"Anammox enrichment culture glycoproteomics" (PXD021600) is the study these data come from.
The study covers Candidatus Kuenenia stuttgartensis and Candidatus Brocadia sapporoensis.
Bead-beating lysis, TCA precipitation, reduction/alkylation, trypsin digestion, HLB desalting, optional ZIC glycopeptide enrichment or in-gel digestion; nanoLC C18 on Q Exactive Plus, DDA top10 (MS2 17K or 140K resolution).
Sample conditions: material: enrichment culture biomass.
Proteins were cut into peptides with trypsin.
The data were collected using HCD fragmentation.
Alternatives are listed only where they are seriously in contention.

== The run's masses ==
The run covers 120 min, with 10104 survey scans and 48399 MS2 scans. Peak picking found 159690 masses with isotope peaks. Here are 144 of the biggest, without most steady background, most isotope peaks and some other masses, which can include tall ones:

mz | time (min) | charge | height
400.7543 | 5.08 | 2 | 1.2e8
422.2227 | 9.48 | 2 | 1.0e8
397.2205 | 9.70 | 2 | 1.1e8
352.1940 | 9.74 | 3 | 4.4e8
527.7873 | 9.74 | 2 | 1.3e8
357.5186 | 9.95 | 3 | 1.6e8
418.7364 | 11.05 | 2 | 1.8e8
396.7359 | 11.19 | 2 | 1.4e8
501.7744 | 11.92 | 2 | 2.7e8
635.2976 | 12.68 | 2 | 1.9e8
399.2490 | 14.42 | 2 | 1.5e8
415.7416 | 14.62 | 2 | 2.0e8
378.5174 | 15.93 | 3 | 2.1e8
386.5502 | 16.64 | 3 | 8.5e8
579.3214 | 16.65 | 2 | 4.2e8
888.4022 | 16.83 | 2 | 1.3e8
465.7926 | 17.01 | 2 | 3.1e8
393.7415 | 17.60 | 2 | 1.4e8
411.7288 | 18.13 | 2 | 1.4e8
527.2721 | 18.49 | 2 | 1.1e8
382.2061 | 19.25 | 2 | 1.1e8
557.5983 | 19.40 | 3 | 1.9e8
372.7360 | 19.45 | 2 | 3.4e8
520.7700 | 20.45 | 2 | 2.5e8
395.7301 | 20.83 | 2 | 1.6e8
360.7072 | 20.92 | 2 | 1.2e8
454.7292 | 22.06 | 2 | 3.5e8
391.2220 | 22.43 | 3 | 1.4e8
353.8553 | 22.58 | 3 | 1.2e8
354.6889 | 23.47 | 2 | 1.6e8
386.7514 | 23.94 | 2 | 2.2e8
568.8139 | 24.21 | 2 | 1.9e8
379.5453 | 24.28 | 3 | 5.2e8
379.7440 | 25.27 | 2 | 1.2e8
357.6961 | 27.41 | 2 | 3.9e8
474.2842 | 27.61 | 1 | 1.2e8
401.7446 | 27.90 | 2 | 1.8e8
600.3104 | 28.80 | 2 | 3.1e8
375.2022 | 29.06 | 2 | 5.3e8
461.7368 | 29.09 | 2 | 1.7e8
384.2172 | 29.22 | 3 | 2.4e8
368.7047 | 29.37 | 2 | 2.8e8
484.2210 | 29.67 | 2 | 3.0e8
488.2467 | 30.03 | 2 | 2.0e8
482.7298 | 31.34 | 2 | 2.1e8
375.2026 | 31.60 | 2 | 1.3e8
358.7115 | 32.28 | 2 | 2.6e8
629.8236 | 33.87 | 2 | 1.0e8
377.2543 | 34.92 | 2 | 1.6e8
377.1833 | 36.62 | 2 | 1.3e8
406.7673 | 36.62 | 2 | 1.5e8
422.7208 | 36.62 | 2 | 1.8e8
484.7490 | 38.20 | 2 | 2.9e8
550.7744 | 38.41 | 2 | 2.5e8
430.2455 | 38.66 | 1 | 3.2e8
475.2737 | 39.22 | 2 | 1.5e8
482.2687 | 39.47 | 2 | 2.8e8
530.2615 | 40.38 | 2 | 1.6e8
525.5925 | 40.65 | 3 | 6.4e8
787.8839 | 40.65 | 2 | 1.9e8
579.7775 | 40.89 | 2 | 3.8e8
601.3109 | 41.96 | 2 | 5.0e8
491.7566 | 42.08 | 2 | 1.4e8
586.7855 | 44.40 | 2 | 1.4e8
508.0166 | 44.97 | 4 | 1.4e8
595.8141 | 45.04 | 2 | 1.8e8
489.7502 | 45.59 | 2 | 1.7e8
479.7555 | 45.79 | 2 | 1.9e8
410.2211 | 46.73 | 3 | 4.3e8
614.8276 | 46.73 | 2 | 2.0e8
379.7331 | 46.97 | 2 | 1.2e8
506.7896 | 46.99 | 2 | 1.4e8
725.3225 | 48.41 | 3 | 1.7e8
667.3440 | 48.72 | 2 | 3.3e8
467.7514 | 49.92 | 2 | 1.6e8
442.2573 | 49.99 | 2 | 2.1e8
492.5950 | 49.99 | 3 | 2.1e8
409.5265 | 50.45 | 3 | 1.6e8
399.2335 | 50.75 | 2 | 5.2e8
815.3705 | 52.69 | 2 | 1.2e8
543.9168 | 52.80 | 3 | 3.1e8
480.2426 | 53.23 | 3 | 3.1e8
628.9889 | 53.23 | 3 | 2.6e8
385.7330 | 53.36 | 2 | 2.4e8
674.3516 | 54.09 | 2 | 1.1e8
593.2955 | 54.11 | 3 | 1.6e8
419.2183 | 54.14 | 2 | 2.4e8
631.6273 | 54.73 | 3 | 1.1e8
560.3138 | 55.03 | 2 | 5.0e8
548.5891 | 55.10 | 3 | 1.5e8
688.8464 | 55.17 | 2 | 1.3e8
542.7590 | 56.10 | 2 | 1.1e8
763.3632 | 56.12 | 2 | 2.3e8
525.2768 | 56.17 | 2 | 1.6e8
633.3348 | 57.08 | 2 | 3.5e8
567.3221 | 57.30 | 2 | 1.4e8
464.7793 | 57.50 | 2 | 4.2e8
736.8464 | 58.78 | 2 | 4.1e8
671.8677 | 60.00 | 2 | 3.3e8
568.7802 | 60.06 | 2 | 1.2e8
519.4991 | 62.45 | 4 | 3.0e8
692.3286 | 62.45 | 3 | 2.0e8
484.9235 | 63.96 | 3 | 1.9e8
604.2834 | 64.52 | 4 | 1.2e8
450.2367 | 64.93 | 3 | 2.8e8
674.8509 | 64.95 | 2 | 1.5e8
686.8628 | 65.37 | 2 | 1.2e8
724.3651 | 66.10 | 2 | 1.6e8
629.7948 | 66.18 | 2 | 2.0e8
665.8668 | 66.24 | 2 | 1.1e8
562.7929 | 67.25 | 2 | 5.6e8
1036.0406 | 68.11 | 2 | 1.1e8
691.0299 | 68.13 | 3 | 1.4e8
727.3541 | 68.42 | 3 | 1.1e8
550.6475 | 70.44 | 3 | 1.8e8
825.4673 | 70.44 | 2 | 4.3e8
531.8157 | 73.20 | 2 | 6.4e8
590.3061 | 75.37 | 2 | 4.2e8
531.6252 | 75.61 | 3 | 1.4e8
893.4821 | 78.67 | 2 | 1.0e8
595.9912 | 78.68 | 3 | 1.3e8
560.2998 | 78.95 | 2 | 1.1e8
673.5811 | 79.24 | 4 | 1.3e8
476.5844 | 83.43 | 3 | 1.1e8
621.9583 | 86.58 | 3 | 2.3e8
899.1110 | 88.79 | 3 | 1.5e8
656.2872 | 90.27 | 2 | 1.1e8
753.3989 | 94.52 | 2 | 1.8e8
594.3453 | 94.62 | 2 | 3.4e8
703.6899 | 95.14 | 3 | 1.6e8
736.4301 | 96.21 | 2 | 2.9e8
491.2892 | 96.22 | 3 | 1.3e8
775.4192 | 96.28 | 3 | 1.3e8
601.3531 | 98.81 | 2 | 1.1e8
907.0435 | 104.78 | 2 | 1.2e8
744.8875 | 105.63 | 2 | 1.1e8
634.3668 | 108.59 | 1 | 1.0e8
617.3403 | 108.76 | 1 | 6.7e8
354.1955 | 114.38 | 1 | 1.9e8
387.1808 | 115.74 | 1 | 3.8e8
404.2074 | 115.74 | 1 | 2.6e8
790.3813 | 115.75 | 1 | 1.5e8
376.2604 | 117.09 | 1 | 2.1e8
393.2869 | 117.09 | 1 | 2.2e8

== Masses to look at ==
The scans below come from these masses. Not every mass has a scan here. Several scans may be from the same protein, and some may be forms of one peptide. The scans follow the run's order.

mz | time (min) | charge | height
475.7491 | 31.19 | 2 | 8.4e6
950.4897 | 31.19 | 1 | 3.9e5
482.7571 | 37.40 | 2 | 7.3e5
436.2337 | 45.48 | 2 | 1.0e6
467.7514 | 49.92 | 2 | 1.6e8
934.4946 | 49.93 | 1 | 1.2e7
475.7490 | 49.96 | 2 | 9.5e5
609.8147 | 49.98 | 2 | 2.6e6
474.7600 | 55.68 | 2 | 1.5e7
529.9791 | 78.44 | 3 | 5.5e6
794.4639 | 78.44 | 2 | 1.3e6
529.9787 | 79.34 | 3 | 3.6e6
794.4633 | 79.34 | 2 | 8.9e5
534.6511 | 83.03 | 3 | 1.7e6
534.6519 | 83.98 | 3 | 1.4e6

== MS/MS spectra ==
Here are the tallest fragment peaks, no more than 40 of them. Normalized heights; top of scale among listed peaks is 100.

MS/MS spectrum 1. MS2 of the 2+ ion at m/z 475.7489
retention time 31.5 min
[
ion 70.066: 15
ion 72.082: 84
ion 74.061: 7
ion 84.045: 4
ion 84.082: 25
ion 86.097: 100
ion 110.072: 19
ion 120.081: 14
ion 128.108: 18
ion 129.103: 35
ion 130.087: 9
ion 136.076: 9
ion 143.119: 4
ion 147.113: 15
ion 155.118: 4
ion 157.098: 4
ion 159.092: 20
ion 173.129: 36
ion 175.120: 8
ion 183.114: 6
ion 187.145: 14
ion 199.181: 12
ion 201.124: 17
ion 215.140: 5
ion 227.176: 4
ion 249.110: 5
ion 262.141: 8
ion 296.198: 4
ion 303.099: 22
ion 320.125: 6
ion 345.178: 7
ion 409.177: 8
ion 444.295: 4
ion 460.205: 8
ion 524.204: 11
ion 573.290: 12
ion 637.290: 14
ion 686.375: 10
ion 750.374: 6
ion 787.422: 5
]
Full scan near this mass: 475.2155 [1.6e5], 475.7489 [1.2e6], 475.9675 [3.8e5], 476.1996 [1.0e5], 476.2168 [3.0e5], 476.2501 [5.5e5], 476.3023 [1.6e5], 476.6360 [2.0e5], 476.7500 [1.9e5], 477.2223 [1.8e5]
Labelled peaks:
147.113 y1 +K
262.141 y2 +D
409.177 y3 +M(+15.99)
524.204 y4 +D
637.290 y5 +L
750.374 y6 +I
201.124 b2 +VT
129.103 y1-H2O
130.087 y1-NH3
345.178 y3-CH4SO
460.205 y4-CH4SO
573.290 y5-CH4SO
686.375 y6-CH4SO
787.422 y7-CH4SO
183.114 b2-H2O
296.198 b3-H2O
173.129 a2
187.145 internal TI-CO
199.181 internal IL-CO
215.140 internal TI
227.176 internal IL
72.082 imm. V
74.061 imm. T
84.082 imm. K-NH3
86.097 imm. L/I
Best match: VTILDM(+15.99)DK (high)
Source protein: Hydrazine synthase subunit beta (kuste2859, Q1Q0T4, Kuenenia stuttgartiensis)

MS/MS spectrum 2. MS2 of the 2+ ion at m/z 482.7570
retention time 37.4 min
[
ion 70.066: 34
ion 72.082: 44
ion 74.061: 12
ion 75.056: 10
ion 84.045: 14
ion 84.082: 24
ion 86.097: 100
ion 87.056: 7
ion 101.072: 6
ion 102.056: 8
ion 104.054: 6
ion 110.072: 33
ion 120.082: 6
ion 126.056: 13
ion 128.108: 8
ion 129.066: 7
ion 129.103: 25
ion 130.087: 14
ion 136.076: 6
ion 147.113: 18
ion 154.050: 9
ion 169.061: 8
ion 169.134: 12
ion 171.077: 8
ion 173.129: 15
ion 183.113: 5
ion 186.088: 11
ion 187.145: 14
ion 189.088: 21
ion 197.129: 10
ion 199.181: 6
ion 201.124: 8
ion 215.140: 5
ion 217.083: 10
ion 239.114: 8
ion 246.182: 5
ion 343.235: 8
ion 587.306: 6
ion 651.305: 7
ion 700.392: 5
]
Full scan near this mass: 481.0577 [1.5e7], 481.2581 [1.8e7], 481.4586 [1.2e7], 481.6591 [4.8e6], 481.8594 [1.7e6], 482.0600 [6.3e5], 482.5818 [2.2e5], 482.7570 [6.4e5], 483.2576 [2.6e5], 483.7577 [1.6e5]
Labelled peaks: none made
Best match: no confident match

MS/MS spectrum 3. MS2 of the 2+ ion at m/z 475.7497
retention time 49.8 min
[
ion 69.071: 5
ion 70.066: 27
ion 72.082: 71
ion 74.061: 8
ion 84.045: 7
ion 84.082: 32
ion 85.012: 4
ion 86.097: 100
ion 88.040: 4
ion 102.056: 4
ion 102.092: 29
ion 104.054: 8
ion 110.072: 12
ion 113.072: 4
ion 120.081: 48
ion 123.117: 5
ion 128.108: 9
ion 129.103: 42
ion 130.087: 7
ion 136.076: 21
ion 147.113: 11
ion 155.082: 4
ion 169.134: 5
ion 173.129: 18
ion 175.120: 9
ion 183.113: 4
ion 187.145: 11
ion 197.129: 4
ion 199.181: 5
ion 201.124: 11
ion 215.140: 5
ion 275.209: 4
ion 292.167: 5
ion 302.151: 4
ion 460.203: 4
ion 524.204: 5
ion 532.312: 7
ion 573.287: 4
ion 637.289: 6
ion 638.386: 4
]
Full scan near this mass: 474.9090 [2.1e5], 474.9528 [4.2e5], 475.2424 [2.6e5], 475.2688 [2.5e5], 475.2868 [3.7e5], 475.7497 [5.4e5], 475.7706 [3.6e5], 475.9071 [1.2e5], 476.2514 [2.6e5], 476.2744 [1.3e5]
Same precursor as scan 1, but 18 min later. Recurring here: that scan's b2, y1, y4 and y5.
Labelled peaks:
147.113 y1 +K
524.204 y4 +DM(+15.99)D
637.289 y5 +L
201.124 b2 +VT
129.103 y1-H2O
130.087 y1-NH3
460.203 y4-CH4SO
573.287 y5-CH4SO
183.113 b2-H2O
173.129 a2
187.145 internal TI-CO
197.129 internal TI-H2O
215.140 internal TI
72.082 imm. V
74.061 imm. T
84.082 imm. K-NH3
86.097 imm. L/I
88.040 imm. D
104.054 imm. M
Best match: VTILDM(+15.99)DK (high)
Source protein: Hydrazine synthase subunit beta (kuste2859, Q1Q0T4, Kuenenia stuttgartiensis)

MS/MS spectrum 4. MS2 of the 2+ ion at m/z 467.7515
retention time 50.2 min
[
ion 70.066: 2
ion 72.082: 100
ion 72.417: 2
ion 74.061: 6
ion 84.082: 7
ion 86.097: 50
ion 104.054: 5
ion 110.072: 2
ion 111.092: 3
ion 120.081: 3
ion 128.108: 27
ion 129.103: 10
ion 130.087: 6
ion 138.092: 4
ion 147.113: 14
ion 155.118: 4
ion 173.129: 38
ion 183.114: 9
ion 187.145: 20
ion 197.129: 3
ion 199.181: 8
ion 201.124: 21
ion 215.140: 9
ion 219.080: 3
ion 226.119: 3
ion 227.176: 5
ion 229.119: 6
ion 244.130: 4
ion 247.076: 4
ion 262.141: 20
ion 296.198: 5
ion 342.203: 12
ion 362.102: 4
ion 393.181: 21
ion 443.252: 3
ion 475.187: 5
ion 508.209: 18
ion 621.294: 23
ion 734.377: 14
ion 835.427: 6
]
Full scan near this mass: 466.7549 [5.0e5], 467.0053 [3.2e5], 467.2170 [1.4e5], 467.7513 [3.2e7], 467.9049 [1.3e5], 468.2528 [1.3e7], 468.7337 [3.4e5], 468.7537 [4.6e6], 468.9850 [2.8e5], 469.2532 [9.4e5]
Compared with scan 1, this peptide measures about 15.99 Da lighter. Shared peaks include scan 1's b2, y1 and y2. Moved by the same mass: that scan's y3 to 393.181, y4 to 508.209, y5 to 621.294, y6 to 734.377.
Labelled peaks:
147.113 y1 +K
262.141 y2 +D
393.181 y3 +M
508.209 y4 +D
621.294 y5 +L
734.377 y6 +I
835.427 y7 +T
201.124 b2 +VT
129.103 y1-H2O
130.087 y1-NH3
244.130 y2-H2O
183.114 b2-H2O
296.198 b3-H2O
173.129 a2
187.145 internal TI-CO
197.129 internal TI-H2O
199.181 internal IL-CO
215.140 internal TI
219.080 internal DM-CO
227.176 internal IL
229.119 internal LD
247.076 internal DM
342.203 internal ILD
362.102 internal DMD
443.252 internal TILD
475.187 internal LDMD
72.082 imm. V
74.061 imm. T
84.082 imm. K-NH3
86.097 imm. L/I
104.054 imm. M
Best match: VTILDMDK (high)
Source protein: Hydrazine synthase subunit beta (kuste2859, Q1Q0T4, Kuenenia stuttgartiensis)

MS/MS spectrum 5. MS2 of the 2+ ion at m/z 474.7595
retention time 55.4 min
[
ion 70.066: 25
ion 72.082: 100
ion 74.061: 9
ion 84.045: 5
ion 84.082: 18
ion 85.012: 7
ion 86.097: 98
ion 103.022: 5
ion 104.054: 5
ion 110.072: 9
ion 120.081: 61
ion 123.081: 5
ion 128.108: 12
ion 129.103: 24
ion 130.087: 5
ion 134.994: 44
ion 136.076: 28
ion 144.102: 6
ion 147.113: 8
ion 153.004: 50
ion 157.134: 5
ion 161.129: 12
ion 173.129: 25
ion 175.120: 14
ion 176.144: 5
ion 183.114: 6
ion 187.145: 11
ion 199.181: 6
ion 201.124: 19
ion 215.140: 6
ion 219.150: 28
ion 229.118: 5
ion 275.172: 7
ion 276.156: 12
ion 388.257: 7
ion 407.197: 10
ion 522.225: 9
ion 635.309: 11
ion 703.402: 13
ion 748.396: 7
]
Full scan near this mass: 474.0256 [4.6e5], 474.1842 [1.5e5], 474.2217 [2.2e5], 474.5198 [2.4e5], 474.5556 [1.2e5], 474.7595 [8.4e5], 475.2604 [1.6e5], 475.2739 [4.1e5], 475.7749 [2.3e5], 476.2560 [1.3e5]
Labelled peaks: none made
Best match: no confident match

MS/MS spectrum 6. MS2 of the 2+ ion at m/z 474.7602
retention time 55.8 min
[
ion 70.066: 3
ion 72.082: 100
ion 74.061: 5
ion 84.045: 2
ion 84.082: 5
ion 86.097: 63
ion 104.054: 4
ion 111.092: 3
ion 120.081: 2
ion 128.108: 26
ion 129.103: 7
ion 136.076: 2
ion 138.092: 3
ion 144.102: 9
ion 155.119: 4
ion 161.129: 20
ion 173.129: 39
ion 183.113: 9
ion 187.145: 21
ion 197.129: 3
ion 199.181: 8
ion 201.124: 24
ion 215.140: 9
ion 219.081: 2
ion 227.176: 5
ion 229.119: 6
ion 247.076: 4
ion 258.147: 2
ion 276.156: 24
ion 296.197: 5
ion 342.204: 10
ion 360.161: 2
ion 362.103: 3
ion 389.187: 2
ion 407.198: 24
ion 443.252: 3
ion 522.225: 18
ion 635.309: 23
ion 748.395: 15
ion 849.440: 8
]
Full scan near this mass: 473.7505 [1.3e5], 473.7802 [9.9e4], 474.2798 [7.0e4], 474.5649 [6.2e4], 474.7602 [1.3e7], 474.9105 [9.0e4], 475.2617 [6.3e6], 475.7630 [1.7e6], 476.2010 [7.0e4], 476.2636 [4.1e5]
Labelled peaks: none made
Best match: not identified

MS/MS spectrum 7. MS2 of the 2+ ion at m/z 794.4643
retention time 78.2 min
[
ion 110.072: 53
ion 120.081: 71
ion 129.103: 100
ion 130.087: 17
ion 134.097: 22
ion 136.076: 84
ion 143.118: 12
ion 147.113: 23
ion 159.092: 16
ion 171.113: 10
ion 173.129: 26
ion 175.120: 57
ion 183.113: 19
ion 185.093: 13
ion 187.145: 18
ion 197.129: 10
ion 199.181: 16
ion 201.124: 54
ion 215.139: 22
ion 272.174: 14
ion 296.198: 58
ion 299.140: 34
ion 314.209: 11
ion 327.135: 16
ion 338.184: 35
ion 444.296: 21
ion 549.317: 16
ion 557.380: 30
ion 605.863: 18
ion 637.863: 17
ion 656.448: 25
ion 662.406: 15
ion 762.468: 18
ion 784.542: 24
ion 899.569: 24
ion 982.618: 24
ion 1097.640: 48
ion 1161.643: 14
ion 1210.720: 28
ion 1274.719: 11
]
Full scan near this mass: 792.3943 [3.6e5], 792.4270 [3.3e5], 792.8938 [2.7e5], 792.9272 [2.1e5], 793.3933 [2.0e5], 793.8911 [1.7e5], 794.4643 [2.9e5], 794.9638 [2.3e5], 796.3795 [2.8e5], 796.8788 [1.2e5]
Against scan 3, this peptide measures about 637.43 Da heavier. Shared peaks include that scan's b2. Moved by the same mass: scan 3's y1 to 784.542 (y7 here), y4 to 1161.643 (y10 here), y5 to 1274.719 (y11 here).
Labelled peaks:
175.120 y1 +R
444.296 y4 +GLV
557.380 y5 +L
656.448 y6 +V
784.542 y7 +K
899.569 y8 +D
1161.643 y10 +DM(+15.99)
1274.719 y11 +L
637.863 y11 2+
201.124 b2 +VT
314.209 b3 +I
1097.640 y10-CH4SO
1210.720 y11-CH4SO
605.863 y11-CH4SO 2+
183.113 b2-H2O
296.198 b3-H2O
173.129 a2
762.468 p-CH4SO 2+
Best match: VTILDM(+15.99)DKVLGLVR (high)
Source protein: Hydrazine synthase subunit beta (kuste2859, Q1Q0T4, Kuenenia stuttgartiensis)

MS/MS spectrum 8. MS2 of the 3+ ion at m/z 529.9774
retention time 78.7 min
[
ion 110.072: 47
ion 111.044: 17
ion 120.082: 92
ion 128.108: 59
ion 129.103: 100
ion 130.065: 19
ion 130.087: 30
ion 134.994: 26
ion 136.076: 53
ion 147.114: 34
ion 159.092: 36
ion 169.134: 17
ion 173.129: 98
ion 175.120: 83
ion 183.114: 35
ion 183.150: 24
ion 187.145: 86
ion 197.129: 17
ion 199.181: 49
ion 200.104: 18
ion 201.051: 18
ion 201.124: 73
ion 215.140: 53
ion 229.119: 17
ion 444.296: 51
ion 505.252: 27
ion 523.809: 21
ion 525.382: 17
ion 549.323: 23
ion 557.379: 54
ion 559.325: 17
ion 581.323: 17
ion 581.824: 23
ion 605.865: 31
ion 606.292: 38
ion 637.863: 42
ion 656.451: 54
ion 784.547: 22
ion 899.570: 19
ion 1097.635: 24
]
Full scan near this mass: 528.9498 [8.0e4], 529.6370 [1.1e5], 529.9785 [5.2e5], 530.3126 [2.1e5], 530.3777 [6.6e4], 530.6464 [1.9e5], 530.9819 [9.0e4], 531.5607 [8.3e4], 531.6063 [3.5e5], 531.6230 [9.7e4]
Same neutral mass as scan 7, at another charge and at about the same time. Shared peaks include that scan's b2, y1, y4, y5, y6, y7, y8 and y11 2+.
Labelled peaks:
175.120 y1 +R
444.296 y4 +GLV
557.379 y5 +L
656.451 y6 +V
784.547 y7 +K
899.570 y8 +D
523.809 y9 2+ +M(+15.99)
581.323 y10 2+ +D
637.863 y11 2+ +L
201.124 b2 +VT
1097.635 y10-CH4SO
549.323 y10-CH4SO 2+
605.865 y11-CH4SO 2+
183.114 b2-H2O
173.129 a2
581.824 y10 2+ M+1
Best match: VTILDM(+15.99)DKVLGLVR (high)
Source protein: Hydrazine synthase subunit beta (kuste2859, Q1Q0T4, Kuenenia stuttgartiensis)

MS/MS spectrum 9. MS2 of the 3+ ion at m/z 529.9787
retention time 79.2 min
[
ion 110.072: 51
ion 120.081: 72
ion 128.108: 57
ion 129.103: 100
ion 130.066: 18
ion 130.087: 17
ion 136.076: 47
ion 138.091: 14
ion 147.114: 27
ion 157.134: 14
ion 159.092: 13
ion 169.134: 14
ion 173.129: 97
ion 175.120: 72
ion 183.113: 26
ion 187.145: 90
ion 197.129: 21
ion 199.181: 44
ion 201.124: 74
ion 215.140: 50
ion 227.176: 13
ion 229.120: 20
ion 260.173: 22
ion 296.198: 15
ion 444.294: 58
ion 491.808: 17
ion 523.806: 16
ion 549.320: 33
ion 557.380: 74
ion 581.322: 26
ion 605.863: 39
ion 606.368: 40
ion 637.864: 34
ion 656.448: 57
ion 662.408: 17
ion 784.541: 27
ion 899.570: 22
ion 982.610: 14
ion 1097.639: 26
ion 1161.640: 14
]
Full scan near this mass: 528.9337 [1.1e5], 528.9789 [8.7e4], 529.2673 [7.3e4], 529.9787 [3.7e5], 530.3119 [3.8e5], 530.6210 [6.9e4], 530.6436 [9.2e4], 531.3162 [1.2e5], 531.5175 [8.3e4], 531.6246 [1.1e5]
Same neutral mass as scan 7, in a different charge state. Shared peaks include that scan's y1, y4, y5, y6, y7, y8, y10 and y11 2+.
Labelled peaks:
175.120 y1 +R
444.294 y4 +GLV
557.380 y5 +L
656.448 y6 +V
784.541 y7 +K
899.570 y8 +D
523.806 y9 2+ +M(+15.99)
1161.640 y10 +D
581.322 y10 2+
637.864 y11 2+ +L
201.124 b2 +VT
982.610 y9-CH4SO
491.808 y9-CH4SO 2+
1097.639 y10-CH4SO
549.320 y10-CH4SO 2+
605.863 y11-CH4SO 2+
183.113 b2-H2O
296.198 b3-H2O
173.129 a2
187.145 internal TI-CO
197.129 internal TI-H2O
199.181 internal IL-CO
215.140 internal TI
227.176 internal IL
229.120 internal LD
606.368 y11-CH4SO 2+ M+1
Best match: VTILDM(+15.99)DKVLGLVR (high)
Source protein: Hydrazine synthase subunit beta (kuste2859, Q1Q0T4, Kuenenia stuttgartiensis)

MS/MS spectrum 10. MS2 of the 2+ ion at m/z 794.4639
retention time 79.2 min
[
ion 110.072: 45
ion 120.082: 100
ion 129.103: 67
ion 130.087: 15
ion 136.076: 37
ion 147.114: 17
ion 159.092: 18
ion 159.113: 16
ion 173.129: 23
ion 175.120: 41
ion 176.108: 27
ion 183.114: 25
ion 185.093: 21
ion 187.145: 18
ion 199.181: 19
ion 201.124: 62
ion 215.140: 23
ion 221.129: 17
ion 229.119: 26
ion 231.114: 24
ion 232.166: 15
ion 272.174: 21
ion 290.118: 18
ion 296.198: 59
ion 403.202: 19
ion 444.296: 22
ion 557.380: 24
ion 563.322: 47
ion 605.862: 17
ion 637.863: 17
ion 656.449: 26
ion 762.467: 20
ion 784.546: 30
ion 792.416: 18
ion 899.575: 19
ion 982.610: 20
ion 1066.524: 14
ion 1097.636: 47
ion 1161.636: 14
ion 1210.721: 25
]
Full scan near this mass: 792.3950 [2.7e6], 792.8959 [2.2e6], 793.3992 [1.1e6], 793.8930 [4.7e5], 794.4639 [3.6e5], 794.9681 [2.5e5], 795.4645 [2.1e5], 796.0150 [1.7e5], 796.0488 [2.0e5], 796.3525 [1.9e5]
The same precursor as scan 7. Shared peaks include that scan's y1, y4, y5, y6, y7, y8, y10 and y11 2+.
Labelled peaks:
175.120 y1 +R
444.296 y4 +GLV
557.380 y5 +L
656.449 y6 +V
784.546 y7 +K
899.575 y8 +D
1161.636 y10 +DM(+15.99)
637.863 y11 2+ +L
201.124 b2 +VT
982.610 y9-CH4SO
1097.636 y10-CH4SO
1210.721 y11-CH4SO
605.862 y11-CH4SO 2+
183.114 b2-H2O
296.198 b3-H2O
173.129 a2
762.467 p-CH4SO 2+
Best match: VTILDM(+15.99)DKVLGLVR (high)
Source protein: Hydrazine synthase subunit beta (kuste2859, Q1Q0T4, Kuenenia stuttgartiensis)

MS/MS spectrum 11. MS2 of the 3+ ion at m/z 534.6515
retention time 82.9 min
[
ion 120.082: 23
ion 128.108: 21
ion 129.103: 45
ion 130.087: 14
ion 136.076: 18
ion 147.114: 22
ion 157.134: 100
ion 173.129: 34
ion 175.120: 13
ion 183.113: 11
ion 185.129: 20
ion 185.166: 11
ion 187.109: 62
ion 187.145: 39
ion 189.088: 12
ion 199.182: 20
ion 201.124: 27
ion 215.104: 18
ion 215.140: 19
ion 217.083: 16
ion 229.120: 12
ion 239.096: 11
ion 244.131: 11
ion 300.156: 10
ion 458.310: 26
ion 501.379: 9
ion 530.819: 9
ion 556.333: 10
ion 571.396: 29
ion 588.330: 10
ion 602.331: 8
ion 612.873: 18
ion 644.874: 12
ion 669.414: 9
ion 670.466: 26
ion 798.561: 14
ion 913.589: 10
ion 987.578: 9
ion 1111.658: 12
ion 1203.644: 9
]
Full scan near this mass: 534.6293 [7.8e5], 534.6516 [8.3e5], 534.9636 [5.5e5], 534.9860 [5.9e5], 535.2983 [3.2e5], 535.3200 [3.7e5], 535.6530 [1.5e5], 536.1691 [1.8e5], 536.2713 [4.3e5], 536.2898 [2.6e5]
Labelled peaks: none made
Best match: no reliable match

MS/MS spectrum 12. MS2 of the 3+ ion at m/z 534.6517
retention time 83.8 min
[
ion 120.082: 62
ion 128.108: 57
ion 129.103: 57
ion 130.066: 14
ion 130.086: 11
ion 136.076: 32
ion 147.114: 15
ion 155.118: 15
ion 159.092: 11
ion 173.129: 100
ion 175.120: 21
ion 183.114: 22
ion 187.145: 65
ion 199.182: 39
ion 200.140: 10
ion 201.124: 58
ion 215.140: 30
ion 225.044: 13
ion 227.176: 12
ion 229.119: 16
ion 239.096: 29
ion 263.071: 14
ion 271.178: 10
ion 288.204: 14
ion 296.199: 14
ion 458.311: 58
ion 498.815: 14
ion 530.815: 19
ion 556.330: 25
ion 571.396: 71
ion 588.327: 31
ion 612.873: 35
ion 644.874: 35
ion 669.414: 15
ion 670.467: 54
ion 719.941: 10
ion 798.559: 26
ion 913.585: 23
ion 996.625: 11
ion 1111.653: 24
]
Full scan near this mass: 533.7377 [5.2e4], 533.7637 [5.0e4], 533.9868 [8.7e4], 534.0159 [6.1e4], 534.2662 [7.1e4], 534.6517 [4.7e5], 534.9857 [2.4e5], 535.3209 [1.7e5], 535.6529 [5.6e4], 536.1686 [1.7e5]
Relative to scan 9, this peptide measures about 14.02 Da heavier. The peaks in common include that scan's b2. Shifted by that mass: that scan's y4 to 458.311, y5 to 571.396, y6 to 670.467, y7 to 798.559, y8 to 913.585.
Labelled peaks:
288.204 y2 +VR(+14.02)
458.311 y4 +GL
571.396 y5 +L
670.467 y6 +V
798.559 y7 +K
913.585 y8 +D
530.815 y9 2+ +M(+15.99)
588.327 y10 2+ +D
644.874 y11 2+ +L
201.124 b2 +VT
271.178 y2-NH3
996.625 y9-CH4SO
498.815 y9-CH4SO 2+
1111.653 y10-CH4SO
556.330 y10-CH4SO 2+
612.873 y11-CH4SO 2+
183.114 b2-H2O
296.199 b3-H2O
173.129 a2
187.145 internal TI-CO
199.182 internal IL-CO
215.140 internal TI
227.176 internal IL
229.119 internal LD
263.071 internal DM(+15.99)
Best match: VTILDM(+15.99)DKVLGLVR(+14.02) (low)
Source protein: Hydrazine synthase subunit beta (kuste2859, Q1Q0T4, Kuenenia stuttgartiensis), if the peptide is right

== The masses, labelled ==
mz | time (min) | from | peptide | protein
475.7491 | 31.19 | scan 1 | VTILDM(+15.99)DK | kuste2859
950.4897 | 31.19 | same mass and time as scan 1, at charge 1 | VTILDM(+15.99)DK | kuste2859
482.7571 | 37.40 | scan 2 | no label | -
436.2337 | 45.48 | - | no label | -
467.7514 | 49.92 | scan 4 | VTILDMDK | kuste2859
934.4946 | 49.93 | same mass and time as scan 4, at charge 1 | VTILDMDK | kuste2859
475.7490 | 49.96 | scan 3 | VTILDM(+15.99)DK | kuste2859
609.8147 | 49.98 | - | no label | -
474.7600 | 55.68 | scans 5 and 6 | no label | -
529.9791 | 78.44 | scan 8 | VTILDM(+15.99)DKVLGLVR | kuste2859
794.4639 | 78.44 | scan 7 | VTILDM(+15.99)DKVLGLVR | kuste2859
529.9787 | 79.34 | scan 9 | VTILDM(+15.99)DKVLGLVR | kuste2859
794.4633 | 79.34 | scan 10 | VTILDM(+15.99)DKVLGLVR | kuste2859
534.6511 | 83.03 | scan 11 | no label | -
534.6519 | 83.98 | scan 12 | VTILDM(+15.99)DKVLGLVR(+14.02) (uncertain) | kuste2859, if the peptide is right

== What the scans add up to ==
- Scans 1, 3, 4, 7, 8, 9 and 10: 2 peptides of Hydrazine synthase subunit beta (kuste2859, Q1Q0T4, Kuenenia stuttgartiensis). These scans cover residues 312-325 of its 386 residues. Scan 12 may belong here too.